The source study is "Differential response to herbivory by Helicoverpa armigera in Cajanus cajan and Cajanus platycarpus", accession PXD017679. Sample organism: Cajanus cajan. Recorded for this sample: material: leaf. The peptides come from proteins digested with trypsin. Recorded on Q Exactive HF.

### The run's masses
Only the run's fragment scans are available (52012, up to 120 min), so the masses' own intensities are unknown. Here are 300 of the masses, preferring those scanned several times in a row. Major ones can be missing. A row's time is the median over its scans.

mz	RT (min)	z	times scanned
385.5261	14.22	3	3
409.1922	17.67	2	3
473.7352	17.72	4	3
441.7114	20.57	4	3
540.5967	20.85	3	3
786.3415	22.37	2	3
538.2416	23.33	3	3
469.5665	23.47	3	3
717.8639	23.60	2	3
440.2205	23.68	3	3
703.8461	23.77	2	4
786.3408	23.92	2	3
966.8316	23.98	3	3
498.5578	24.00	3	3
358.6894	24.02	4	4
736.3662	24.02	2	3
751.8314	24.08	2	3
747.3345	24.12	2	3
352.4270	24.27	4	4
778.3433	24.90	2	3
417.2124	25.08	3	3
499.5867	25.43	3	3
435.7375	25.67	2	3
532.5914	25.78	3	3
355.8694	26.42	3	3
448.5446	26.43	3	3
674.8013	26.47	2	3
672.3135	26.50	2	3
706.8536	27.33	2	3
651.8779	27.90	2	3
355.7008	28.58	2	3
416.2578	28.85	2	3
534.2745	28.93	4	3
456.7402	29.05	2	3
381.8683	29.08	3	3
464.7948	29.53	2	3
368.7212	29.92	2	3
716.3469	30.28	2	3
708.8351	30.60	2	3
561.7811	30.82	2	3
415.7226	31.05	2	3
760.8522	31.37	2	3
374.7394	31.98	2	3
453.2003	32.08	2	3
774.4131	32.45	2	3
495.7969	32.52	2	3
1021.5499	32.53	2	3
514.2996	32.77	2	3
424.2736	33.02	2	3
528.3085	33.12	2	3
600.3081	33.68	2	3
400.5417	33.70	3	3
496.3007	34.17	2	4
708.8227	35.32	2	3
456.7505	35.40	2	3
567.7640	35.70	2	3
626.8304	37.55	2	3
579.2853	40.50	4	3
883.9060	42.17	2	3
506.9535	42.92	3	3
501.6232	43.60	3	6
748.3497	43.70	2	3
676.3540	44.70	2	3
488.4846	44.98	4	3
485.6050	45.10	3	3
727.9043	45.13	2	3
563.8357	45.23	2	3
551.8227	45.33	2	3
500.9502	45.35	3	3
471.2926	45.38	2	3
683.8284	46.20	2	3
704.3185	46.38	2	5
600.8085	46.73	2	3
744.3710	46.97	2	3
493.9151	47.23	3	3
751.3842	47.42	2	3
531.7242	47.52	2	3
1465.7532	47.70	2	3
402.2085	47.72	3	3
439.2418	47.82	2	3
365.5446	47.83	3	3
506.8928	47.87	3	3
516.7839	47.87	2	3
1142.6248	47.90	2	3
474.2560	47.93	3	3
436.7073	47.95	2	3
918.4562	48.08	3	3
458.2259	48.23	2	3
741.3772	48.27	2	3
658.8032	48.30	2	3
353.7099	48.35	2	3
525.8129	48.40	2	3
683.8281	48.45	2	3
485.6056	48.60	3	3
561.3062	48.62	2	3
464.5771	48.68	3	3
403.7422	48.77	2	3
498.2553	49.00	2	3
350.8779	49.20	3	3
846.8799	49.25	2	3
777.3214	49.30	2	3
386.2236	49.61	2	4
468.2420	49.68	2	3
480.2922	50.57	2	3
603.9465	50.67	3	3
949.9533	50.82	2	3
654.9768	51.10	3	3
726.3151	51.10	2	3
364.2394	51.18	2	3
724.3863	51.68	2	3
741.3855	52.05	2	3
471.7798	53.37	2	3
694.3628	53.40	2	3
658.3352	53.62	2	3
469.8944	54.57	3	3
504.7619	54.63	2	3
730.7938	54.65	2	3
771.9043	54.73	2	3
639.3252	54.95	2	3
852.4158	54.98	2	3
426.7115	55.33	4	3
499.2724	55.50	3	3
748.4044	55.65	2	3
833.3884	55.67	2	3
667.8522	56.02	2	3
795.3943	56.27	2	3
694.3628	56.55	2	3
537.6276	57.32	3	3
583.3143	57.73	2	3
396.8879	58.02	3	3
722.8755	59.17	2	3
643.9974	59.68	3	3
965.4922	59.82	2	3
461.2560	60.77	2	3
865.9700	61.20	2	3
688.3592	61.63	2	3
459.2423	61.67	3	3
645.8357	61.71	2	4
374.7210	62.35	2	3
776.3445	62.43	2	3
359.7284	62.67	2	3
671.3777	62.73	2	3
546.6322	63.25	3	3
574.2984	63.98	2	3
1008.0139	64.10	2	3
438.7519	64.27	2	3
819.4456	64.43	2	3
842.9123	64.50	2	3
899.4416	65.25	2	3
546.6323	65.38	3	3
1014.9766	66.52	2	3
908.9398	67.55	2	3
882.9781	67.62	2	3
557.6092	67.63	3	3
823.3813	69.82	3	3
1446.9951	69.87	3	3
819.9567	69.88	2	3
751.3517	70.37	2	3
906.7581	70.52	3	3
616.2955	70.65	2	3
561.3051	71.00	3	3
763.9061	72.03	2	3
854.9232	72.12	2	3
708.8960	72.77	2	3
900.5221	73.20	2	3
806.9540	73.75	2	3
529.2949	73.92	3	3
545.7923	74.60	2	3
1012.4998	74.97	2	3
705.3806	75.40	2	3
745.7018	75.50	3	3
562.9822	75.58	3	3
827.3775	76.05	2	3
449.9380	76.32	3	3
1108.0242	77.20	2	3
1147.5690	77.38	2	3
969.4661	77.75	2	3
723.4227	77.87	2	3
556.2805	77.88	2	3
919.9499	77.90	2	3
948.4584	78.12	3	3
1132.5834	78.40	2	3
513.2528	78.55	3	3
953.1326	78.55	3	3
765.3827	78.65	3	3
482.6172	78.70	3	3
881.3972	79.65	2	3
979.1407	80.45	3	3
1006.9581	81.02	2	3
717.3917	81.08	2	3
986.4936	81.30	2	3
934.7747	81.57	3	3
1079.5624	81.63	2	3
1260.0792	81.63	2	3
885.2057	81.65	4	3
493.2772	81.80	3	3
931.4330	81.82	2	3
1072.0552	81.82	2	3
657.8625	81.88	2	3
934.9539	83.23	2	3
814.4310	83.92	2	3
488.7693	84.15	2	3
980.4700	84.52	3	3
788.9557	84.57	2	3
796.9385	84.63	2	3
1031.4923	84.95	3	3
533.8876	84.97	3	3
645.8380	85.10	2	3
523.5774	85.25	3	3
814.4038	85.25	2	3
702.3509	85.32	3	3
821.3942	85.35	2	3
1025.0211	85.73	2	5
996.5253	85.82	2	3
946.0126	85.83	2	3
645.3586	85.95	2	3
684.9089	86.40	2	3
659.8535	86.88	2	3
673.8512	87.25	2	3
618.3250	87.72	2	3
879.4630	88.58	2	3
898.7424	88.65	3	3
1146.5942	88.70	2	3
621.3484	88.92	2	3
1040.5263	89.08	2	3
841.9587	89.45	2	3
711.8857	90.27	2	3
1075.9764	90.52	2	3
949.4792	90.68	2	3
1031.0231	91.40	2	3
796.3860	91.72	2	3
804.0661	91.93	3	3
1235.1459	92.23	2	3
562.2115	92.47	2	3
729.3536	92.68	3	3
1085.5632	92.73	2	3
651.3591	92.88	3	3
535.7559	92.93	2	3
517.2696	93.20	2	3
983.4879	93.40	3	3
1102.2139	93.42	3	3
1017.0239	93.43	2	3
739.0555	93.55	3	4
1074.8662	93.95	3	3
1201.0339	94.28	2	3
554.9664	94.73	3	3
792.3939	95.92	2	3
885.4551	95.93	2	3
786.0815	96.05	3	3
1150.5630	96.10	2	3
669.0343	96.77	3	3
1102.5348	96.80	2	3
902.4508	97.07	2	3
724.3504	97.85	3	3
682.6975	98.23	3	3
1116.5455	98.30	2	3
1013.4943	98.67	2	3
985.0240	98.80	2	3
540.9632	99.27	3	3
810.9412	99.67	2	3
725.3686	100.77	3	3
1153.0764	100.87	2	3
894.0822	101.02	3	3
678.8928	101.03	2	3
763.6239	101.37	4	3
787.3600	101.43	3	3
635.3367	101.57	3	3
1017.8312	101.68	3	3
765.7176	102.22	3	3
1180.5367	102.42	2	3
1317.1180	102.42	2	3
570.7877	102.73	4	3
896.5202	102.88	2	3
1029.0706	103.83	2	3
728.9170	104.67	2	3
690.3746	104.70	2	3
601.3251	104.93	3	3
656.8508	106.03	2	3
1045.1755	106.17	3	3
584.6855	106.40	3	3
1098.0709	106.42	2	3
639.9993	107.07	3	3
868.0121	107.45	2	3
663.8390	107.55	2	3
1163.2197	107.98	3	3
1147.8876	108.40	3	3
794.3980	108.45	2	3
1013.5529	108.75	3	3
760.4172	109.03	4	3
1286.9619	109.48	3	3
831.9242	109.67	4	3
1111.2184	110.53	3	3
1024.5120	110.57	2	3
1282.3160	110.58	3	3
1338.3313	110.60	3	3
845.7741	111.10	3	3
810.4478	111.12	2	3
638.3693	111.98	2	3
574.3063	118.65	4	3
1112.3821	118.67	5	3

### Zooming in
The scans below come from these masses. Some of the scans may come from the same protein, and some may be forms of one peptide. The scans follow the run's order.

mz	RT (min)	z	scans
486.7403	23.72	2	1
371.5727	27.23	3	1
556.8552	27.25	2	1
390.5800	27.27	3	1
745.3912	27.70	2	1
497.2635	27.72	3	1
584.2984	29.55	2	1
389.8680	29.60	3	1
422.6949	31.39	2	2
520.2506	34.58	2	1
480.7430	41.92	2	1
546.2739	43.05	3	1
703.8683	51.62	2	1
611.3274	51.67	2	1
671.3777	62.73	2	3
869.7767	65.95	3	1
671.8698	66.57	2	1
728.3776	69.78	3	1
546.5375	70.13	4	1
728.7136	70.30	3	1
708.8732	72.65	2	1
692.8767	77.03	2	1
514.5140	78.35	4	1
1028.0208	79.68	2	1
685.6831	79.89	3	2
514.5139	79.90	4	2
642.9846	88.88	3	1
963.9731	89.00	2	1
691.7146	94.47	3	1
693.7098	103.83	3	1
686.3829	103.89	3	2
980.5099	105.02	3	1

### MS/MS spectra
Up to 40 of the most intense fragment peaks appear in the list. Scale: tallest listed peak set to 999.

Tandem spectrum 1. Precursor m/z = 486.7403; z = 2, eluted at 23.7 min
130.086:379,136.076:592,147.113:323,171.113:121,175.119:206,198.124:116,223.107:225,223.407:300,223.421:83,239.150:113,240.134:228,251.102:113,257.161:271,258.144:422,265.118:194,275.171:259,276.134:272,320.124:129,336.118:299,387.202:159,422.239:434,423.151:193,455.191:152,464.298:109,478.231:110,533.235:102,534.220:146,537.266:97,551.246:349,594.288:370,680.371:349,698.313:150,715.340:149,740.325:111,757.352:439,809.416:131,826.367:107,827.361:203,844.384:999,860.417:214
Peak assignments: 147.113 -> y1, 275.171 -> y2, 422.239 -> y3, 537.266 -> y4, 594.288 -> y5, 757.352 -> y6, 844.384 -> y7, 551.246 -> b5, 698.313 -> b6, 826.367 -> b7, 130.086 -> y1-NH3, 257.161 -> y2-H2O, 258.144 -> y2-NH3, 740.325 -> y6-NH3, 827.361 -> y7-NH3, 198.124 -> b2-H2O, 533.235 -> b5-H2O, 534.220 -> b5-NH3, 478.231 -> parent-NH3^2+, 223.107 -> int SY-CO, 251.102 -> int SY, 276.134 -> int FQ, 320.124 -> int GDF, 336.118 -> int YGD, 423.151 -> int SYGD, 136.076 -> Y immonium
Likeliest peptide: KSYGDFQK - fairly high, 90%
Protein: transketolase (KK1_031309, A0A151RWZ7)

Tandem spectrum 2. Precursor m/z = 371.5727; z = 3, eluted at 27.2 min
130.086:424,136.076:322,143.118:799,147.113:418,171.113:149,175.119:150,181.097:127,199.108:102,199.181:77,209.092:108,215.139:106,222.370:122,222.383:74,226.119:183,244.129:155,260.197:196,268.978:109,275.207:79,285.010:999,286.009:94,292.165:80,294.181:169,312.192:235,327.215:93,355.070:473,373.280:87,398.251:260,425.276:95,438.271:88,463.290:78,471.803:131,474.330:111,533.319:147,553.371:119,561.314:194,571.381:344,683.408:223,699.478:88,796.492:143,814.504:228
Peak assignments: 147.113 -> y1, 260.197 -> y2, 373.280 -> y3, 474.330 -> y4, 571.381 -> y5, 699.478 -> y6, 814.504 -> y7, 471.803 -> y8^2+, 171.113 -> b2, 130.086 -> y1-NH3, 553.371 -> y5-H2O, 796.492 -> y7-H2O, 463.290 -> y8-NH3^2+, 199.108 -> b4-NH3^2+, 143.118 -> a2, 215.139 -> int TL, 244.129 -> int KD, 294.181 -> int PTL-H2O, 312.192 -> int PTL, 425.276 -> int PTLI
Likeliest peptide: AVKDKPTLIK - high, 99%
Protein: transketolase (KK1_031309, A0A151RWZ7)

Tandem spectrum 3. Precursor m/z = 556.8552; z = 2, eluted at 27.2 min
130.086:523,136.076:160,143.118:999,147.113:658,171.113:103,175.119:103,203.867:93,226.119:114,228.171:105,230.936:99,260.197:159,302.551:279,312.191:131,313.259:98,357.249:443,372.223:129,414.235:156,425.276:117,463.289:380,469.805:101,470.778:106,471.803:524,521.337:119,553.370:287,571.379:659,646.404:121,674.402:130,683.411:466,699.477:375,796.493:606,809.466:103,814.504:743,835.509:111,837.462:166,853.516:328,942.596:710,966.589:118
The same neutral mass as scan 2, at another charge and at about the same time. The peaks in common include that scan's b2, y1, y2, y5, y6, y7 and y8^2+.
Peak assignments: 147.113 -> y1, 260.197 -> y2, 571.379 -> y5, 699.477 -> y6, 814.504 -> y7, 942.596 -> y8, 471.803 -> y8^2+, 521.337 -> y9^2+, 171.113 -> b2, 414.235 -> b4, 853.516 -> b8, 966.589 -> b9, 130.086 -> y1-NH3, 553.370 -> y5-H2O, 796.493 -> y7-H2O, 463.289 -> y8-NH3^2+, 835.509 -> b8-H2O, 143.118 -> a2, 228.171 -> int VK, 312.191 -> int PTL, 372.223 -> int KDK, 425.276 -> int PTLI
Likeliest peptide: AVKDKPTLIK - high, 99%
Protein: transketolase (KK1_031309, A0A151RWZ7)

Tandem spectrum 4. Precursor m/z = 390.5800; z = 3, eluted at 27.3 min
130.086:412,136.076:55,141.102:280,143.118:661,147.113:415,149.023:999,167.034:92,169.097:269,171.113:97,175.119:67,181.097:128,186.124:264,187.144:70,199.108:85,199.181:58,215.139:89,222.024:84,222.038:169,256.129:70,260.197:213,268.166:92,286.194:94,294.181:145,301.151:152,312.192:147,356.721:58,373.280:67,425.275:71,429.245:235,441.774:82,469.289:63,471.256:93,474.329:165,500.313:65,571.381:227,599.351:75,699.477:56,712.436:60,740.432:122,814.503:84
Against scan 2, this peptide measures about 57.02 Da heavier. The peaks in common include scan 2's b2, y1, y2, y3, y4, y5, y6 and y7. Shifted by that mass, divided by the ion's charge: scan 2's y8^2+ to 500.313.
Peak assignments: 147.113 -> y1, 260.197 -> y2, 373.280 -> y3, 187.144 -> y3^2+, 474.329 -> y4, 571.381 -> y5, 286.194 -> y5^2+, 699.477 -> y6, 814.503 -> y7, 500.313 -> y8^2+, 171.113 -> b2, 471.256 -> b4, 599.351 -> b5, 130.086 -> y1-NH3, 143.118 -> a2, 181.097 -> int PT-H2O, 199.108 -> int PT, 215.139 -> int TL, 294.181 -> int PTL-H2O, 301.151 -> int K[+57.0215]D, 312.192 -> int PTL, 425.275 -> int PTLI, 429.245 -> int K[+57.0215]DK
Likeliest peptide: AVK[+57.0215]DKPTLIK - fairly high, 90%
Protein: transketolase (KK1_031309, A0A151RWZ7)

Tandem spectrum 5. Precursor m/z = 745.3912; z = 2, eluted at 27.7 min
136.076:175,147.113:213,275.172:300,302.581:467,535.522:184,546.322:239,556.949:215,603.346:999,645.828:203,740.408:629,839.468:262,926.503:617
Peak assignments: 147.113 -> y1, 275.172 -> y3, 546.322 -> y6, 603.346 -> y7, 740.408 -> y8, 839.468 -> y9, 926.503 -> y10, 645.828 -> y13^2+, 136.076 -> Y immonium
Likeliest peptide: KANSYSVHGSALGAK - high, 99%
Protein: transketolase (KK1_031309, A0A151RWZ7)

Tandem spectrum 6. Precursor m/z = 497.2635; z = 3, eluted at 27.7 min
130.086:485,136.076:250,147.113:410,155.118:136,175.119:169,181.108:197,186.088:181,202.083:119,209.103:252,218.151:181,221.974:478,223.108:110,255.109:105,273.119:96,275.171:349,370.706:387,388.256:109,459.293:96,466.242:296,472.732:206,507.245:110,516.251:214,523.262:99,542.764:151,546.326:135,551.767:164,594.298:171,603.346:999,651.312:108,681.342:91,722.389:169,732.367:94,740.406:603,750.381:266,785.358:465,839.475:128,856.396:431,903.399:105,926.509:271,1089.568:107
The same neutral mass as scan 5, at another charge and at about the same time. Shared peaks include that scan's y1, y3, y6, y7, y8, y9 and y10.
Peak assignments: 147.113 -> y1, 218.151 -> y2, 275.171 -> y3, 388.256 -> y4, 459.293 -> y5, 546.326 -> y6, 603.346 -> y7, 740.406 -> y8, 370.706 -> y8^2+, 839.475 -> y9, 926.509 -> y10, 1089.568 -> y11, 681.342 -> y14^2+, 651.312 -> b6, 750.381 -> b7, 472.732 -> b9^2+, 516.251 -> b10^2+, 551.767 -> b11^2+, 130.086 -> y1-NH3, 722.389 -> y8-H2O, 732.367 -> b7-H2O, 507.245 -> b10-H2O^2+, 542.764 -> b11-H2O^2+, 186.088 -> int AN, 202.083 -> int NS, 255.109 -> int ANS-H2O, 273.119 -> int ANS, 136.076 -> Y immonium
Likeliest peptide: KANSYSVHGSALGAK - high, 99%
Protein: transketolase (KK1_031309, A0A151RWZ7)

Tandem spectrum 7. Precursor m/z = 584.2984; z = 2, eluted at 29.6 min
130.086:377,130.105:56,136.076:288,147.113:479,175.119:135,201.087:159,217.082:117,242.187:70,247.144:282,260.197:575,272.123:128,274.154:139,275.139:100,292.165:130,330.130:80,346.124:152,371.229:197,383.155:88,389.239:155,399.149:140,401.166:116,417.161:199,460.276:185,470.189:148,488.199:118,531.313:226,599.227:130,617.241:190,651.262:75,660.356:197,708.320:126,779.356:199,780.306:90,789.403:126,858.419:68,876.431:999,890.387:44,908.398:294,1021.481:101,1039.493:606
Peak assignments: 147.113 -> y1, 260.197 -> y2, 389.239 -> y3, 460.276 -> y4, 531.313 -> y5, 660.356 -> y6, 789.403 -> y7, 876.431 -> y8, 1039.493 -> y9, 292.165 -> b2, 708.320 -> b6, 779.356 -> b7, 908.398 -> b8, 1021.481 -> b9, 130.086 -> y1-NH3, 242.187 -> y2-H2O, 371.229 -> y3-H2O, 858.419 -> y8-H2O, 274.154 -> b2-H2O, 275.139 -> b2-NH3, 890.387 -> b8-H2O, 201.087 -> int EA, 217.082 -> int SE, 272.123 -> int EAA, 330.130 -> int EEA, 346.124 -> int SEE, 401.166 -> int EEAA, 417.161 -> int SEEA, 136.076 -> Y immonium
Likeliest peptide: KYSEEAAELK - high, 99%
Protein: transketolase (KK1_031309, A0A151RWZ7)

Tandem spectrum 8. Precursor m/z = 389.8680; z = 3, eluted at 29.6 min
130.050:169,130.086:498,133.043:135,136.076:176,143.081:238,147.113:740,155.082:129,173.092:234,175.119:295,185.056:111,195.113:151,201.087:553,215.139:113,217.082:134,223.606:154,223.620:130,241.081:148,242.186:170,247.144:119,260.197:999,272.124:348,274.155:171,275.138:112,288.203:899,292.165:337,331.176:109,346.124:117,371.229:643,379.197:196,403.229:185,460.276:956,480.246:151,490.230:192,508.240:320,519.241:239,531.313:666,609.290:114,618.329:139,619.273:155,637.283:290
The same neutral mass as scan 7, in a different charge state and at about the same time. Shared peaks include that scan's b2, y1, y2, y4 and y5.
Peak assignments: 147.113 -> y1, 260.197 -> y2, 460.276 -> y4, 531.313 -> y5, 292.165 -> b2, 379.197 -> b3, 508.240 -> b4, 637.283 -> b5, 130.086 -> y1-NH3, 242.186 -> y2-H2O, 371.229 -> y3-H2O, 274.155 -> b2-H2O, 275.138 -> b2-NH3, 490.230 -> b4-H2O, 619.273 -> b5-H2O, 480.246 -> a4, 609.290 -> a5, 143.081 -> int AA, 173.092 -> int EA-CO, 201.087 -> int EA, 217.082 -> int SE, 272.124 -> int EAA, 346.124 -> int SEE, 136.076 -> Y immonium
Likeliest peptide: KYSEEAAELK - high, 99%
Protein: transketolase (KK1_031309, A0A151RWZ7)

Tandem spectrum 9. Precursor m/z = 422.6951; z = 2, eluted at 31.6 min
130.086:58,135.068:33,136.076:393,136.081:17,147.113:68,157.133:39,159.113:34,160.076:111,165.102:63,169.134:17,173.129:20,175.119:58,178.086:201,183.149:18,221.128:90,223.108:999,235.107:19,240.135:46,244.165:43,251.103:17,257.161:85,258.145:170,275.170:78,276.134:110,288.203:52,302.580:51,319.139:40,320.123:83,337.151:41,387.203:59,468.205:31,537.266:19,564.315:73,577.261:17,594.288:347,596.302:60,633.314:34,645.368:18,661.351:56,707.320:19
Compared with scan 1, this peptide measures about 128.09 Da lighter. The peaks in common include that scan's y1, y2, y4 and y5.
Peak assignments: 147.113 -> y1, 275.170 -> y2, 537.266 -> y4, 594.288 -> y5, 251.103 -> b2, 130.086 -> y1-NH3, 257.161 -> y2-H2O, 258.145 -> y2-NH3, 577.261 -> y5-NH3, 223.108 -> a2, 276.134 -> int FQ, 320.123 -> int GDF, 136.076 -> Y immonium
Likeliest peptide: SYGDFQK - fairly high, 95%
Protein: transketolase (KK1_031309, A0A151RWZ7)

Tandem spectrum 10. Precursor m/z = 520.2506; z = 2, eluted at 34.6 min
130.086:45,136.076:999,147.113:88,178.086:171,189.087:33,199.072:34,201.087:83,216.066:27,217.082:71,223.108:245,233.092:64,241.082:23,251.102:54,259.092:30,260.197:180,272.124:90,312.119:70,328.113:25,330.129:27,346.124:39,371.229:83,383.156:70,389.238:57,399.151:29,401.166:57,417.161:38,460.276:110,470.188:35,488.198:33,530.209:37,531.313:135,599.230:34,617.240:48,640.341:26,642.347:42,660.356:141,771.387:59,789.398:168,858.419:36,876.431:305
Relative to scan 8, this peptide measures about 128.10 Da lighter. The peaks in common include that scan's y1, y2, y4 and y5. Shifted by that mass: scan 8's b3 to 251.102 (b2 here).
Peak assignments: 147.113 -> y1, 260.197 -> y2, 389.238 -> y3, 460.276 -> y4, 531.313 -> y5, 660.356 -> y6, 789.398 -> y7, 876.431 -> y8, 251.102 -> b2, 130.086 -> y1-NH3, 371.229 -> y3-H2O, 642.347 -> y6-H2O, 771.387 -> y7-H2O, 858.419 -> y8-H2O, 233.092 -> b2-H2O, 223.108 -> a2, 189.087 -> int SE-CO, 199.072 -> int SE-H2O, 201.087 -> int EA, 217.082 -> int SE, 241.082 -> int EE-H2O, 259.092 -> int EE, 272.124 -> int EAA, 312.119 -> int EEA-H2O, 328.113 -> int SEE-H2O, 330.129 -> int EEA, 346.124 -> int SEE, 401.166 -> int EEAA, 417.161 -> int SEEA, 136.076 -> Y immonium
Likeliest peptide: YSEEAAELK - high, 99%
Protein: transketolase (KK1_031309, A0A151RWZ7)

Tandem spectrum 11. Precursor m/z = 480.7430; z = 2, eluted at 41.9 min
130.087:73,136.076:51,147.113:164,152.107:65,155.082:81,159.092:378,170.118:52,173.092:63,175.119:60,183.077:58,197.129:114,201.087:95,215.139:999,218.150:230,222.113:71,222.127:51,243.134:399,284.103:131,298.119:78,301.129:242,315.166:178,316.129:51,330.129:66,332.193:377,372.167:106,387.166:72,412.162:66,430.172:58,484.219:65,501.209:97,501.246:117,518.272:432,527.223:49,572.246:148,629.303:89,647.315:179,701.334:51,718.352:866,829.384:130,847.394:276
Peak assignments: 147.113 -> y1, 218.150 -> y2, 332.193 -> y3, 518.272 -> y4, 647.315 -> y5, 718.352 -> y6, 847.394 -> y7, 243.134 -> b2, 130.087 -> y1-NH3, 315.166 -> y3-NH3, 501.246 -> y4-NH3, 829.384 -> y7-H2O, 215.139 -> a2, 173.092 -> int EA-CO, 183.077 -> int EA-H2O, 201.087 -> int EA, 298.119 -> int EW-H2O, 301.129 -> int WN, 316.129 -> int EW, 330.129 -> int EAE, 372.167 -> int WNA, 387.166 -> int AEW, 412.162 -> int EWN-H2O, 430.172 -> int EWN, 501.209 -> int AEWN, 159.092 -> W immonium
Likeliest peptide: LEAEWNAK - high, 99%
Protein: transketolase (KK1_031309, A0A151RWZ7)

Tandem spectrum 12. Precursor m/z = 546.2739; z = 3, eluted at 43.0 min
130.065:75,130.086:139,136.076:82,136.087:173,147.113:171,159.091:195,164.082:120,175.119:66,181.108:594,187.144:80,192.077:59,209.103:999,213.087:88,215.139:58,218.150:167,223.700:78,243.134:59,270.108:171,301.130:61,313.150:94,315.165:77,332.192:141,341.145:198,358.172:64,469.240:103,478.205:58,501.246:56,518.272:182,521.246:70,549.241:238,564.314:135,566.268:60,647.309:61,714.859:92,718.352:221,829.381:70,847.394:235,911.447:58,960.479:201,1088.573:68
Relative to scan 11, this peptide measures about 676.33 Da heavier. Shared peaks include scan 11's y1, y2, y3, y4, y5, y6 and y7.
Peak assignments: 147.113 -> y1, 218.150 -> y2, 332.192 -> y3, 518.272 -> y4, 647.309 -> y5, 718.352 -> y6, 847.394 -> y7, 960.479 -> y8, 1088.573 -> y9, 714.859 -> y13^2+, 209.103 -> b2, 478.205 -> b5, 549.241 -> b6, 130.086 -> y1-NH3, 315.165 -> y3-NH3, 501.246 -> y4-NH3, 829.381 -> y7-H2O, 181.108 -> a2, 521.246 -> a6, 213.087 -> int PD, 215.139 -> int LE-CO, 243.134 -> int LE, 270.108 -> int PDG, 301.130 -> int WN, 341.145 -> int APDG, 469.240 -> int PDGAK, 159.091 -> W immonium
Likeliest peptide: HAPDGAKLEAEWNAK - high, 99%
Protein: transketolase (KK1_031309, A0A151RWZ7)

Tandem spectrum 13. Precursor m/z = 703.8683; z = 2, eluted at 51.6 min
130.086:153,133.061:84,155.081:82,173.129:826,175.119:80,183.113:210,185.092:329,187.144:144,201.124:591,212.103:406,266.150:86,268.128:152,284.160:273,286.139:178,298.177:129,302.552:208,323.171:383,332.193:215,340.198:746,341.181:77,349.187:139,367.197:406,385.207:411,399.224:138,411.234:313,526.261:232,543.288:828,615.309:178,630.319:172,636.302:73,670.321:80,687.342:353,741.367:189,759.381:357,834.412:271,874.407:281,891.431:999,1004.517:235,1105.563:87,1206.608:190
Peak assignments: 133.061 -> y1, 332.193 -> y3, 543.288 -> y5, 630.319 -> y6, 687.342 -> y7, 834.412 -> y8, 891.431 -> y9, 1004.517 -> y10, 1105.563 -> y11, 1206.608 -> y12, 201.124 -> b2, 526.261 -> y5-NH3, 670.321 -> y7-NH3, 874.407 -> y9-NH3, 183.113 -> b2-H2O, 284.160 -> b3-H2O, 385.207 -> b4-H2O, 173.129 -> a2, 185.092 -> int SP, 212.103 -> int PN, 340.198 -> int PNK, 411.234 -> int PNKA
Likeliest peptide: VTTTIGFGSPNKAN - high, 99%
Protein: transketolase (KK1_031309, A0A151RWZ7)

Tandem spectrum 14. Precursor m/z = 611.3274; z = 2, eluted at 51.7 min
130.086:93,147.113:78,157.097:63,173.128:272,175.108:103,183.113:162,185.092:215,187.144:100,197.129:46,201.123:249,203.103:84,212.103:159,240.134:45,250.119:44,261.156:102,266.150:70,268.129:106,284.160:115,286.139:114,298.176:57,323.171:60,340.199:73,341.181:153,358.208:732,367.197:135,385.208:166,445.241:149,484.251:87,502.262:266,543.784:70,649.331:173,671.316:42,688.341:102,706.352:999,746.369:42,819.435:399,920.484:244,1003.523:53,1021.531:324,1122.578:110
Compared with scan 13, this peptide measures about 185.08 Da lighter. Recurring here: scan 13's b2. Moved by the same mass: scan 13's y3 to 147.113 (y1 here), y5 to 358.208 (y3 here), y6 to 445.241 (y4 here), y7 to 502.262 (y5 here), y8 to 649.331 (y6 here).
Peak assignments: 147.113 -> y1, 261.156 -> y2, 358.208 -> y3, 445.241 -> y4, 502.262 -> y5, 649.331 -> y6, 706.352 -> y7, 819.435 -> y8, 920.484 -> y9, 1021.531 -> y10, 1122.578 -> y11, 201.123 -> b2, 130.086 -> y1-NH3, 340.199 -> y3-H2O, 341.181 -> y3-NH3, 484.251 -> y5-H2O, 688.341 -> y7-H2O, 1003.523 -> y10-H2O, 183.113 -> b2-H2O, 284.160 -> b3-H2O, 385.208 -> b4-H2O, 173.128 -> a2, 157.097 -> int SP-CO, 175.108 -> int TT-CO, 185.092 -> int SP, 203.103 -> int TT, 212.103 -> int PN
Likeliest peptide: VTTTIGFGSPNK - high, 99%
Protein: transketolase (KK1_031309, A0A151RWZ7)

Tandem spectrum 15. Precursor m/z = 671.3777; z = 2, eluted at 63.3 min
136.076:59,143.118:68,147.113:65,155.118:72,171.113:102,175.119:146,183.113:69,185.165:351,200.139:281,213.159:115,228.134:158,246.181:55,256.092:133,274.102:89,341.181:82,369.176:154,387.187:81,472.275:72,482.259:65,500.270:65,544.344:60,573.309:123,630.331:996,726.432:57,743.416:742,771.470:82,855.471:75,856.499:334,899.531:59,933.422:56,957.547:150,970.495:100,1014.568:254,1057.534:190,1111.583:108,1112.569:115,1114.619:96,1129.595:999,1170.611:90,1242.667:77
Peak assignments: 147.113 -> y1, 246.181 -> y2, 544.344 -> y5, 771.470 -> y7, 899.531 -> y8, 1114.619 -> y10, 228.134 -> b2, 200.139 -> a2
Likeliest peptide: NLSQQNLNALVK - fairly high, 90%
Protein: transketolase (KK1_031309, A0A151RWZ7)

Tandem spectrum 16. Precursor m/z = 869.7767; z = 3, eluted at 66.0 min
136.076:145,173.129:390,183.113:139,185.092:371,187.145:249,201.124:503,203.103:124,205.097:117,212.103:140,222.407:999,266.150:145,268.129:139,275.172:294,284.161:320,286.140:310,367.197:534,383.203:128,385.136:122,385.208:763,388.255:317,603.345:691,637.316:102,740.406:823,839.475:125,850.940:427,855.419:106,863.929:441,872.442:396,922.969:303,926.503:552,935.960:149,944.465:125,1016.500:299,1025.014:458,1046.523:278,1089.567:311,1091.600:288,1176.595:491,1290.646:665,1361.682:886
Compared with scan 6, this peptide measures about 1117.54 Da heavier. The peaks in common include that scan's y3, y4, y7, y8, y9, y10 and y11.
Peak assignments: 275.172 -> y3, 388.255 -> y4, 603.345 -> y7, 740.406 -> y8, 839.475 -> y9, 926.503 -> y10, 1089.567 -> y11, 1176.595 -> y12, 1290.646 -> y13, 1361.682 -> y14, 872.442 -> y17^2+, 944.465 -> y19^2+, 1046.523 -> y21^2+, 201.124 -> b2, 637.316 -> y13-NH3^2+, 863.929 -> y17-NH3^2+, 935.960 -> y19-NH3^2+, 183.113 -> b2-H2O, 284.161 -> b3-H2O, 385.208 -> b4-H2O, 173.129 -> a2, 185.092 -> int SP, 203.103 -> int TT, 205.097 -> int GF, 212.103 -> int PN, 383.203 -> int PNK[+43.0058], 136.076 -> Y immonium
Likeliest peptide: VTTTIGFGSPNK[+43.0058]ANSYSVHGSALGAK - fairly high, 85%
Protein: transketolase (KK1_031309, A0A151RWZ7)

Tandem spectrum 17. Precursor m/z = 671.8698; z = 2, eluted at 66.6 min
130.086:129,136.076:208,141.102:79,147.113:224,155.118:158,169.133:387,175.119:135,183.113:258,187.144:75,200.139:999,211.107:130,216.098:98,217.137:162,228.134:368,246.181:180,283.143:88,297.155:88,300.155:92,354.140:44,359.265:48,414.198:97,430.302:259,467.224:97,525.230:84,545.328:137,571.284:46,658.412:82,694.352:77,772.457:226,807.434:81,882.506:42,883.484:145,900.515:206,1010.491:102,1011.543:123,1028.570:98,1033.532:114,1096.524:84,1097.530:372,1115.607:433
Relative to scan 15, this peptide measures about 0.98 Da heavier. Recurring here: that scan's b2, y1 and y2. Moved by the same mass: that scan's y5 to 545.328, y7 to 772.457, y8 to 900.515, y10 to 1115.607.
Peak assignments: 147.113 -> y1, 246.181 -> y2, 359.265 -> y3, 430.302 -> y4, 545.328 -> y5, 658.412 -> y6, 772.457 -> y7, 900.515 -> y8, 1028.570 -> y9, 1115.607 -> y10, 228.134 -> b2, 571.284 -> b5, 130.086 -> y1-NH3, 883.484 -> y8-NH3, 1011.543 -> y9-NH3, 211.107 -> b2-NH3, 297.155 -> b3-H2O, 200.139 -> a2, 216.098 -> int SQ, 300.155 -> int LN[+0.9840]A, 414.198 -> int NLN[+0.9840]A
Likeliest peptide: NLSQQNLN[+0.9840]ALVK - high, 99%
Protein: transketolase (KK1_031309, A0A151RWZ7)

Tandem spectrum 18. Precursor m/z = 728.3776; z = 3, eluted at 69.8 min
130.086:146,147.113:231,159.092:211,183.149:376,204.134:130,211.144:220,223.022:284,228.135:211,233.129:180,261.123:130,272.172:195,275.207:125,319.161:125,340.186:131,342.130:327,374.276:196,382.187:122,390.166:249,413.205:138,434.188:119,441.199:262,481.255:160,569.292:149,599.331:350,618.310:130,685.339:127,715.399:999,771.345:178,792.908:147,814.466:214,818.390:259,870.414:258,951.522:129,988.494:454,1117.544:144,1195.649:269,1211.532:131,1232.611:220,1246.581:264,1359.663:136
Peak assignments: 147.113 -> y1, 275.207 -> y2, 374.276 -> y3, 715.399 -> y6, 814.466 -> y7, 951.522 -> y8, 1195.649 -> y10, 792.908 -> y13^2+, 599.331 -> b5, 988.494 -> b8, 1232.611 -> b10, 685.339 -> b11^2+, 130.086 -> y1-NH3, 340.186 -> b6-NH3^2+, 228.135 -> int NL, 233.129 -> int PY-CO, 261.123 -> int PY, 342.130 -> int PED, 382.187 -> int PFH, 390.166 -> int PYE, 441.199 -> int VPED, 481.255 -> int PFHV, 569.292 -> int PEDVK, 771.345 -> int PYEPFH, 159.092 -> W immonium
Likeliest peptide: KNLGWPYEPFHVPEDVKK - fairly high, 90%
Protein: transketolase (KK1_031309, A0A151RWZ7)

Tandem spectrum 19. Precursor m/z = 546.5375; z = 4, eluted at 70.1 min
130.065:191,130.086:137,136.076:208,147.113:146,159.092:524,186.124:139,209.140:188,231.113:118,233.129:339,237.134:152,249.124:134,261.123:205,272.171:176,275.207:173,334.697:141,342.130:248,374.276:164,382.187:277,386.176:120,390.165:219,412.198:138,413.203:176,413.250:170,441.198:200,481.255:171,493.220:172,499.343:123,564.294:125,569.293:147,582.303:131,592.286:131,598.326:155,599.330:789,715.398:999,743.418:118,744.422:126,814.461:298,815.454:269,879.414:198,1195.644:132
Same neutral mass as scan 18, at another charge and at about the same time. The peaks in common include scan 18's b5, y1, y2, y3, y6, y7 and y10.
Peak assignments: 147.113 -> y1, 275.207 -> y2, 374.276 -> y3, 715.398 -> y6, 814.461 -> y7, 1195.644 -> y10, 598.326 -> y10^2+, 413.250 -> b4, 599.330 -> b5, 130.086 -> y1-NH3, 582.303 -> b5-NH3, 209.140 -> int HV-CO, 233.129 -> int PY-CO, 237.134 -> int HV, 261.123 -> int PY, 342.130 -> int PED, 382.187 -> int PFH, 390.165 -> int PYE, 441.198 -> int VPED, 481.255 -> int PFHV, 569.293 -> int PEDVK, 136.076 -> Y immonium, 159.092 -> W immonium
Likeliest peptide: KNLGWPYEPFHVPEDVKK - fairly high, 90%
Protein: transketolase (KK1_031309, A0A151RWZ7)

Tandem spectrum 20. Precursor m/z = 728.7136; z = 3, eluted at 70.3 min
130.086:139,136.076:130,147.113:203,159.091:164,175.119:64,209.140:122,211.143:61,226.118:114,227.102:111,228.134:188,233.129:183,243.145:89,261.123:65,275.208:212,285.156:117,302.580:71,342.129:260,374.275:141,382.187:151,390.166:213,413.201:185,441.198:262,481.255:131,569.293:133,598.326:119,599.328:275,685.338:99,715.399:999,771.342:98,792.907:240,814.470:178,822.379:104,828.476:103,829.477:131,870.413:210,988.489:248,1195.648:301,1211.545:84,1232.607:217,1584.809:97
Peak assignments: 147.113 -> y1, 275.208 -> y2, 374.275 -> y3, 715.399 -> y6, 814.470 -> y7, 1195.648 -> y10, 598.326 -> y10^2+, 1584.809 -> y13, 792.907 -> y13^2+, 243.145 -> b2, 599.328 -> b5, 988.489 -> b8, 1232.607 -> b10, 685.338 -> b11^2+, 130.086 -> y1-NH3, 226.118 -> b2-NH3, 227.102 -> int EP, 228.134 -> int NL, 233.129 -> int PY-CO, 261.123 -> int PY, 285.156 -> int NLG, 342.129 -> int PED, 382.187 -> int PFH, 390.166 -> int PYE, 441.198 -> int VPED, 481.255 -> int PFHV, 569.293 -> int PEDVK, 771.342 -> int PYEPFH, 136.076 -> Y immonium, 159.091 -> W immonium
Likeliest peptide: KNLGWPYEPFHVPEDVKK picked at isotope +1 - high, 99%
Protein: transketolase (KK1_031309, A0A151RWZ7)

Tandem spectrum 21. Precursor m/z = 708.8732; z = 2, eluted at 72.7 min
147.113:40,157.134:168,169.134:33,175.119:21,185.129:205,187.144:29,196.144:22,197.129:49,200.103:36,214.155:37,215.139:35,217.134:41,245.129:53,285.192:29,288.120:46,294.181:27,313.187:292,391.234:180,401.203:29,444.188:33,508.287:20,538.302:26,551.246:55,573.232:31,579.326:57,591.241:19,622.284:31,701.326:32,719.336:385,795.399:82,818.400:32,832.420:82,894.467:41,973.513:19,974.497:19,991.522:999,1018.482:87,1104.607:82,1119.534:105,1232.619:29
Peak assignments: 147.113 -> y1, 551.246 -> y4, 622.284 -> y5, 719.336 -> y6, 832.420 -> y7, 1018.482 -> y9, 1119.534 -> y10, 1232.619 -> y11, 185.129 -> b2, 701.326 -> y6-H2O, 157.134 -> a2, 288.120 -> int TGE, 401.203 -> int ITGE, 444.188 -> int PAGW[+31.9898], 573.232 -> int PAGW[+31.9898]E
Likeliest peptide: AIITGELPAGW[+31.9898]EK - fairly high, 85%
Protein: transketolase (KK1_031309, A0A151RWZ7)

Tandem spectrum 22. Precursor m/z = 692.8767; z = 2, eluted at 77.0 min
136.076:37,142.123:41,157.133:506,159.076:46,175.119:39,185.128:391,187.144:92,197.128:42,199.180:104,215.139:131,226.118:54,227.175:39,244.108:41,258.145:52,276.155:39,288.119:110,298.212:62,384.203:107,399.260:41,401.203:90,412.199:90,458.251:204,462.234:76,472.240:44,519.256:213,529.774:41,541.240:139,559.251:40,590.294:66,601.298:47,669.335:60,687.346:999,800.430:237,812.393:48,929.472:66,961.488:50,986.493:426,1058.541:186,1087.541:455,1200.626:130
Against scan 21, the neutral mass is about 31.99 Da lighter. Shared peaks include that scan's b2. Shifted by that mass: that scan's y4 to 519.256, y5 to 590.294, y6 to 687.346, y7 to 800.430, y9 to 986.493.
Peak assignments: 276.155 -> y2, 462.234 -> y3, 519.256 -> y4, 590.294 -> y5, 687.346 -> y6, 800.430 -> y7, 929.472 -> y8, 986.493 -> y9, 1087.541 -> y10, 1200.626 -> y11, 185.128 -> b2, 298.212 -> b3, 399.260 -> b4, 258.145 -> y2-H2O, 669.335 -> y6-H2O, 157.133 -> a2, 159.076 -> int TG, 187.144 -> int IT-CO, 197.128 -> int IT-H2O, 199.180 -> int II-CO, 215.139 -> int IT, 226.118 -> int PAG, 227.175 -> int II, 244.108 -> int GW, 288.119 -> int TGE, 401.203 -> int ITGE, 412.199 -> int PAGW, 541.240 -> int PAGWE
Likeliest peptide: AIITGELPAGWEK - high, 99%
Protein: transketolase (KK1_031309, A0A151RWZ7)

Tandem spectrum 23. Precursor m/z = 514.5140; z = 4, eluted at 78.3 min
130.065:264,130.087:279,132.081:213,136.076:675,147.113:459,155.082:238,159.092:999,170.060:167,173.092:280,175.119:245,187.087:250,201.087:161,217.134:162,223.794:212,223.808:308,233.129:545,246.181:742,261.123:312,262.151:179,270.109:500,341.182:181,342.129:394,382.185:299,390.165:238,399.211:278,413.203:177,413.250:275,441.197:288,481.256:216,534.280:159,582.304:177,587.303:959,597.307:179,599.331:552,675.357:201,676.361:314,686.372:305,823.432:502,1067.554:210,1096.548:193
Compared with scan 18, this peptide measures about 128.08 Da lighter. Shared peaks include that scan's b5 and y1. Moved by the same mass: that scan's y6 to 587.303 (y5 here), y7 to 686.372 (y6 here), y8 to 823.432 (y7 here), y10 to 1067.554 (y9 here).
Peak assignments: 147.113 -> y1, 246.181 -> y2, 587.303 -> y5, 686.372 -> y6, 823.432 -> y7, 1067.554 -> y9, 534.280 -> y9^2+, 413.250 -> b4, 599.331 -> b5, 130.087 -> y1-NH3, 582.304 -> b5-NH3, 233.129 -> int PY-CO, 261.123 -> int PY, 342.129 -> int PED, 382.185 -> int PFH, 390.165 -> int PYE, 441.197 -> int VPED, 481.256 -> int PFHV, 136.076 -> Y immonium, 159.092 -> W immonium
Likeliest peptide: KNLGWPYEPFHVPEDVK - high, 99%
Protein: transketolase (KK1_031309, A0A151RWZ7)

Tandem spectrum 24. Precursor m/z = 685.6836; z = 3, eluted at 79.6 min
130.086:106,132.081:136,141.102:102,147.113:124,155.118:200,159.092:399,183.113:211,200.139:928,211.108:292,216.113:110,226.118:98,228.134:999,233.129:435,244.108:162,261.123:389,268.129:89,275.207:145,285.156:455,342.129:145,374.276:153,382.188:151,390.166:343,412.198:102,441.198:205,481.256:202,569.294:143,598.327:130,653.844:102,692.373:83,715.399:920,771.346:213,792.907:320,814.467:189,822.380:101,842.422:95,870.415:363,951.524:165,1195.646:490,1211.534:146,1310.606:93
Against scan 18, this peptide measures about 128.08 Da lighter. Shared peaks include that scan's y1, y2, y3, y6, y7, y8, y10 and y13^2+.
Peak assignments: 147.113 -> y1, 275.207 -> y2, 374.276 -> y3, 715.399 -> y6, 814.467 -> y7, 951.524 -> y8, 1195.646 -> y10, 598.327 -> y10^2+, 792.907 -> y13^2+, 228.134 -> b2, 285.156 -> b3, 130.086 -> y1-NH3, 653.844 -> y11-H2O^2+, 211.108 -> b2-NH3, 268.129 -> b3-NH3, 200.139 -> a2, 216.113 -> int GW-CO, 233.129 -> int PY-CO, 244.108 -> int GW, 261.123 -> int PY, 342.129 -> int PED, 382.188 -> int PFH, 390.166 -> int PYE, 441.198 -> int VPED, 481.256 -> int PFHV, 569.294 -> int PEDVK, 771.346 -> int PYEPFH, 159.092 -> W immonium
Likeliest peptide: NLGWPYEPFHVPEDVKK - high, 99%
Protein: transketolase (KK1_031309, A0A151RWZ7)

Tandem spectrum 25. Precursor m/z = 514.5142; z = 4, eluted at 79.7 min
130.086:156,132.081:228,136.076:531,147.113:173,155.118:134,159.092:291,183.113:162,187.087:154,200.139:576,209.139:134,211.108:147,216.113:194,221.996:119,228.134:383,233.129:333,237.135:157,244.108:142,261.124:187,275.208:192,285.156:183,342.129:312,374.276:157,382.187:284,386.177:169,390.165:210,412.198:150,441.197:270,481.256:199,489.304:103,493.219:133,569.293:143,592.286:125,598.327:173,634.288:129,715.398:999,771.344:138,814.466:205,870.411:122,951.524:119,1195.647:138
Same neutral mass as scan 24, at another charge and at about the same time. Shared peaks include that scan's y1, y2, y3, y6, y7, y8, y10 and y10^2+.
Peak assignments: 147.113 -> y1, 275.208 -> y2, 374.276 -> y3, 489.304 -> y4, 715.398 -> y6, 814.466 -> y7, 951.524 -> y8, 1195.647 -> y10, 598.327 -> y10^2+, 228.134 -> b2, 285.156 -> b3, 130.086 -> y1-NH3, 211.108 -> b2-NH3, 200.139 -> a2, 209.139 -> int HV-CO, 216.113 -> int GW-CO, 233.129 -> int PY-CO, 237.135 -> int HV, 244.108 -> int GW, 261.124 -> int PY, 342.129 -> int PED, 382.187 -> int PFH, 390.165 -> int PYE, 441.197 -> int VPED, 481.256 -> int PFHV, 569.293 -> int PEDVK, 634.288 -> int PYEPF, 771.344 -> int PYEPFH, 136.076 -> Y immonium, 159.092 -> W immonium
Likeliest peptide: NLGWPYEPFHVPEDVKK - high, 99%
Protein: transketolase (KK1_031309, A0A151RWZ7)

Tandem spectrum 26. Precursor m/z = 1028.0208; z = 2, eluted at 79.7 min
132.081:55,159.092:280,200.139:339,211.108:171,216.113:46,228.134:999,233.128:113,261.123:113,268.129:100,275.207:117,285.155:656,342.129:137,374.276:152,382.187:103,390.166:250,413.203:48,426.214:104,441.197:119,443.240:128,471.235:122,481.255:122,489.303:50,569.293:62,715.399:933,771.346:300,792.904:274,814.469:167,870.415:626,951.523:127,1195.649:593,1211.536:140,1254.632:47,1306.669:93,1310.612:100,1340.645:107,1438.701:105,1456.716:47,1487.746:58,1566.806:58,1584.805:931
Same neutral mass as scan 25, at another charge and at about the same time. The peaks in common include scan 25's b3, y2, y3, y4, y6, y7, y8 and y10.
Peak assignments: 275.207 -> y2, 374.276 -> y3, 489.303 -> y4, 715.399 -> y6, 814.469 -> y7, 951.523 -> y8, 1195.649 -> y10, 1487.746 -> y12, 1584.805 -> y13, 792.904 -> y13^2+, 228.134 -> b2, 285.155 -> b3, 471.235 -> b4, 1340.645 -> b11, 1306.669 -> y11-H2O, 1566.806 -> y13-H2O, 211.108 -> b2-NH3, 268.129 -> b3-NH3, 200.139 -> a2, 443.240 -> a4, 233.128 -> int PY-CO, 261.123 -> int PY, 342.129 -> int PED, 382.187 -> int PFH, 390.166 -> int PYE, 441.197 -> int VPED, 481.255 -> int PFHV, 569.293 -> int PEDVK, 771.346 -> int PYEPFH, 159.092 -> W immonium
Likeliest peptide: NLGWPYEPFHVPEDVKK - high, 99%
Protein: transketolase (KK1_031309, A0A151RWZ7)

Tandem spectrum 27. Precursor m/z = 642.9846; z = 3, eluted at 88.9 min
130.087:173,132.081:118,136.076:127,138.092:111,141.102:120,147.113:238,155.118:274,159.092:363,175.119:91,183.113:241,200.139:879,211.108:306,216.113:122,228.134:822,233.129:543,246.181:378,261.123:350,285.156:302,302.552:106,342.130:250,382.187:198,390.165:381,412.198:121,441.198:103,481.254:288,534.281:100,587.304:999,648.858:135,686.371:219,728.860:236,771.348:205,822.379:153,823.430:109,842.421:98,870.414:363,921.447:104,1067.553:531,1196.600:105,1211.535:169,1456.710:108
Compared with scan 23, the neutral mass is about 128.09 Da lighter. Shared peaks include scan 23's y1, y2, y5, y6, y7, y9 and y9^2+. Shifted by that mass: that scan's b4 to 285.156 (b3 here).
Peak assignments: 147.113 -> y1, 246.181 -> y2, 587.304 -> y5, 686.371 -> y6, 823.430 -> y7, 1067.553 -> y9, 534.281 -> y9^2+, 1196.600 -> y10, 1456.710 -> y12, 728.860 -> y12^2+, 228.134 -> b2, 285.156 -> b3, 130.087 -> y1-NH3, 211.108 -> b2-NH3, 200.139 -> a2, 233.129 -> int PY-CO, 261.123 -> int PY, 342.130 -> int PED, 382.187 -> int PFH, 390.165 -> int PYE, 441.198 -> int VPED, 481.254 -> int PFHV, 771.348 -> int PYEPFH, 136.076 -> Y immonium, 159.092 -> W immonium
Likeliest peptide: NLGWPYEPFHVPEDVK - high, 99%
Protein: transketolase (KK1_031309, A0A151RWZ7)

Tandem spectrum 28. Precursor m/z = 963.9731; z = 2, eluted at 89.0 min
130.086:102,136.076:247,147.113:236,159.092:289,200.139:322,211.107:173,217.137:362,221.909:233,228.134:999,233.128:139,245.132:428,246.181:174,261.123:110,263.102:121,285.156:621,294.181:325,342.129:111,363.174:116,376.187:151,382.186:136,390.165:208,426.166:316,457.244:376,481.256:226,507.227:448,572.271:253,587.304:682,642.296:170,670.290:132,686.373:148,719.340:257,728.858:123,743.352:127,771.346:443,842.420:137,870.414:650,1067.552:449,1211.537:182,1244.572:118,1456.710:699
Same neutral mass as scan 27, at another charge and at about the same time. Shared peaks include scan 27's b3, y1, y2, y5, y6, y9, y12 and y12^2+.
Peak assignments: 147.113 -> y1, 246.181 -> y2, 587.304 -> y5, 686.373 -> y6, 1067.552 -> y9, 1456.710 -> y12, 728.858 -> y12^2+, 228.134 -> b2, 285.156 -> b3, 130.086 -> y1-NH3, 211.107 -> b2-NH3, 200.139 -> a2, 233.128 -> int PY-CO, 261.123 -> int PY, 342.129 -> int PED, 382.186 -> int PFH, 390.165 -> int PYE, 481.256 -> int PFHV, 771.346 -> int PYEPFH, 136.076 -> Y immonium, 159.092 -> W immonium
Likeliest peptide: NLGWPYEPFHVPEDVK - high, 99%
Protein: transketolase (KK1_031309, A0A151RWZ7)

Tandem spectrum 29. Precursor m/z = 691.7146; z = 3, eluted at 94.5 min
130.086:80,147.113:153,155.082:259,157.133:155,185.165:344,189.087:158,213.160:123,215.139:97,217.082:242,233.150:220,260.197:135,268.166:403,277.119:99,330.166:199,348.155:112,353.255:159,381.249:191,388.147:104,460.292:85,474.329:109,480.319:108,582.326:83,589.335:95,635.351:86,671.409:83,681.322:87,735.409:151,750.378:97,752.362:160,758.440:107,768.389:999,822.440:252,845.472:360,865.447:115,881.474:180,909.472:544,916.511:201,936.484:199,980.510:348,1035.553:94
Peak assignments: 147.113 -> y1, 260.197 -> y2, 474.329 -> y4, 735.409 -> y6, 822.440 -> y7, 909.472 -> y8, 980.510 -> y9, 213.160 -> b2, 480.319 -> b5, 130.086 -> y1-NH3, 671.409 -> y6-CH4SO, 758.440 -> y7-CH4SO, 845.472 -> y8-CH4SO, 916.511 -> y9-CH4SO, 185.165 -> a2, 268.166 -> int LPG, 381.249 -> int LPGL
Likeliest peptide: VLPGLLGGSADLASSNM[+15.9949]TLLK - fairly high, 90%
Protein: transketolase (KK1_031309, A0A151RWZ7)
Apparently also in the isolation window: AIKFEFEAVDTI/2 at m/z 691.86, with 233.150 -> y2, 460.292 -> b4, 589.335 -> b5, 865.447 -> b7, 936.484 -> b8, 1035.553 -> b9

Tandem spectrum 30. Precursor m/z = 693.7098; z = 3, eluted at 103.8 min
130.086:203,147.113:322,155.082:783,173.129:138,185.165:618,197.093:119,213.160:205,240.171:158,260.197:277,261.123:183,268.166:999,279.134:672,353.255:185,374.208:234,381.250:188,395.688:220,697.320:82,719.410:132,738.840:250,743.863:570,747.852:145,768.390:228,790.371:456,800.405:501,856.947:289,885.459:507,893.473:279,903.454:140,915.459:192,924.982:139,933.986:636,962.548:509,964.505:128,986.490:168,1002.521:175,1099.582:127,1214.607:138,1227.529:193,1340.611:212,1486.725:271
Against scan 29, this peptide measures about 5.99 Da heavier. Shared peaks include scan 29's b2, y1 and y2.
Peak assignments: 147.113 -> y1, 260.197 -> y2, 719.410 -> y6, 893.473 -> y8, 964.505 -> y9, 1214.607 -> y11, 1486.725 -> y15, 743.863 -> y15^2+, 800.405 -> y16^2+, 856.947 -> y17^2+, 885.459 -> y18^2+, 933.986 -> y19^2+, 213.160 -> b2, 1002.521 -> b11, 130.086 -> y1-NH3, 924.982 -> y19-H2O^2+, 185.165 -> a2, 155.082 -> int PG, 268.166 -> int LPG, 381.250 -> int LPGL
Likeliest peptide: VLPGLLGGSADLASSNMTLLK, carrying a sodium ion in place of a proton (+21.982 Da) at an undetermined site - fairly high, 90%
Protein: transketolase (KK1_031309, A0A151RWZ7)

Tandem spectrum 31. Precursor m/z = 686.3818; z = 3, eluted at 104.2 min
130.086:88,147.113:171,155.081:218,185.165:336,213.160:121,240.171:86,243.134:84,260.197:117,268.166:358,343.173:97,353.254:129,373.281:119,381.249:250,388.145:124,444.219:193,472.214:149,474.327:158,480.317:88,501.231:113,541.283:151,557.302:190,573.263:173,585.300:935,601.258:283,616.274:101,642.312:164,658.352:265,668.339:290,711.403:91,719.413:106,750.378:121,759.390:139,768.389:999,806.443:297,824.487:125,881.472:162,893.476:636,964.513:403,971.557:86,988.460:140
Against scan 29, the neutral mass is about 16.00 Da lighter. Shared peaks include scan 29's b2, b5, y1, y2 and y4. Shifted by that mass: scan 29's y6 to 719.413, y7 to 806.443, y8 to 893.476, y9 to 964.513.
Peak assignments: 147.113 -> y1, 260.197 -> y2, 373.281 -> y3, 474.327 -> y4, 719.413 -> y6, 806.443 -> y7, 893.476 -> y8, 964.513 -> y9, 213.160 -> b2, 480.317 -> b5, 130.086 -> y1-NH3, 185.165 -> a2, 268.166 -> int LPG, 381.249 -> int LPGL
Likeliest peptide: VLPGLLGGSADLASSNMTLLK - high, 99%
Protein: transketolase (KK1_031309, A0A151RWZ7)

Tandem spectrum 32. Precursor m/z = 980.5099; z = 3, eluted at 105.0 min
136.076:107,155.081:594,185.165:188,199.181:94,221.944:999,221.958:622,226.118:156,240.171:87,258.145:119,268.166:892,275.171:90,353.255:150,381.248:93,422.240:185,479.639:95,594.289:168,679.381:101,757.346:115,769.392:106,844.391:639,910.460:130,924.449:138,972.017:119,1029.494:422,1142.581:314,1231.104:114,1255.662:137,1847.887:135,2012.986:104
Peak assignments: 275.171 -> y2, 422.240 -> y3, 594.289 -> y5, 757.346 -> y6, 844.391 -> y7, 1029.494 -> y8, 1142.581 -> y9, 1255.662 -> y10, 258.145 -> y2-NH3, 185.165 -> a2, 268.166 -> int LPG, 381.248 -> int LPGL, 136.076 -> Y immonium
Likeliest peptide: VLPGLLGGSADLASSNMTLLK[+57.0215]SYGDFQK - low, 40%
Protein: transketolase (KK1_031309, A0A151RWZ7), if the peptide is right

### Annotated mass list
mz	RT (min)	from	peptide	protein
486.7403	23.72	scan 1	KSYGDFQK	transketolase (A0A151RWZ7)
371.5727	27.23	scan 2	AVKDKPTLIK	transketolase (A0A151RWZ7)
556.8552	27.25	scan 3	AVKDKPTLIK	transketolase (A0A151RWZ7)
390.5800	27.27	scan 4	AVK[+57.0215]DKPTLIK	transketolase (A0A151RWZ7)
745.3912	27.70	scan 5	KANSYSVHGSALGAK	transketolase (A0A151RWZ7)
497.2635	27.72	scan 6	KANSYSVHGSALGAK	transketolase (A0A151RWZ7)
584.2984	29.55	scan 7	KYSEEAAELK	transketolase (A0A151RWZ7)
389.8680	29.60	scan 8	KYSEEAAELK	transketolase (A0A151RWZ7)
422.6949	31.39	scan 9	SYGDFQK	transketolase (A0A151RWZ7)
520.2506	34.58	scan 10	YSEEAAELK	transketolase (A0A151RWZ7)
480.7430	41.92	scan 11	LEAEWNAK	transketolase (A0A151RWZ7)
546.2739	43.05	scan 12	HAPDGAKLEAEWNAK	transketolase (A0A151RWZ7)
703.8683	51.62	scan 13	VTTTIGFGSPNKAN	transketolase (A0A151RWZ7)
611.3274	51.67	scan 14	VTTTIGFGSPNK	transketolase (A0A151RWZ7)
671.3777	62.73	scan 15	NLSQQNLNALVK	transketolase (A0A151RWZ7)
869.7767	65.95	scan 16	VTTTIGFGSPNK[+43.0058]ANSYSVHGSALGAK	transketolase (A0A151RWZ7)
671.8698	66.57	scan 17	NLSQQNLN[+0.9840]ALVK	transketolase (A0A151RWZ7)
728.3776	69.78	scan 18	KNLGWPYEPFHVPEDVKK	transketolase (A0A151RWZ7)
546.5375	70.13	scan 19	KNLGWPYEPFHVPEDVKK	transketolase (A0A151RWZ7)
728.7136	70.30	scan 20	KNLGWPYEPFHVPEDVKK picked at isotope +1	transketolase (A0A151RWZ7)
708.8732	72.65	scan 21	AIITGELPAGW[+31.9898]EK	transketolase (A0A151RWZ7)
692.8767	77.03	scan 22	AIITGELPAGWEK	transketolase (A0A151RWZ7)
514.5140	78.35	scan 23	KNLGWPYEPFHVPEDVK	transketolase (A0A151RWZ7)
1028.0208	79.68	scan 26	NLGWPYEPFHVPEDVKK	transketolase (A0A151RWZ7)
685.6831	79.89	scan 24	NLGWPYEPFHVPEDVKK	transketolase (A0A151RWZ7)
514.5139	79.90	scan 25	NLGWPYEPFHVPEDVKK	transketolase (A0A151RWZ7)
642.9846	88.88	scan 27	NLGWPYEPFHVPEDVK	transketolase (A0A151RWZ7)
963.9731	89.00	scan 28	NLGWPYEPFHVPEDVK	transketolase (A0A151RWZ7)
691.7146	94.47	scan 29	VLPGLLGGSADLASSNM[+15.9949]TLLK	transketolase (A0A151RWZ7)
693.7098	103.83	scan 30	VLPGLLGGSADLASSNMTLLK + a sodium ion in place of a proton (+21.982 Da) (site open)	transketolase (A0A151RWZ7)
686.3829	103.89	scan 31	VLPGLLGGSADLASSNMTLLK	transketolase (A0A151RWZ7)
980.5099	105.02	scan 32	VLPGLLGGSADLASSNMTLLK[+57.0215]SYGDFQK (only a guess)	transketolase (A0A151RWZ7), if the peptide is right

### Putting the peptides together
- Scans 1, 2, 3, 4, 5, 6, 7, 8, 9, 10, 11, 12, 13, 14, 15, 16, 17, 18, 19, 20, 21, 22, 23, 24, 25, 26, 27, 28, 29, 30 and 31: 18 peptides of transketolase (KK1_031309, A0A151RWZ7). These scans cover residues 316-351, 358-375, 380-394, 401-423 and 439-478 of its 745 residues. Scan 32 may belong here too.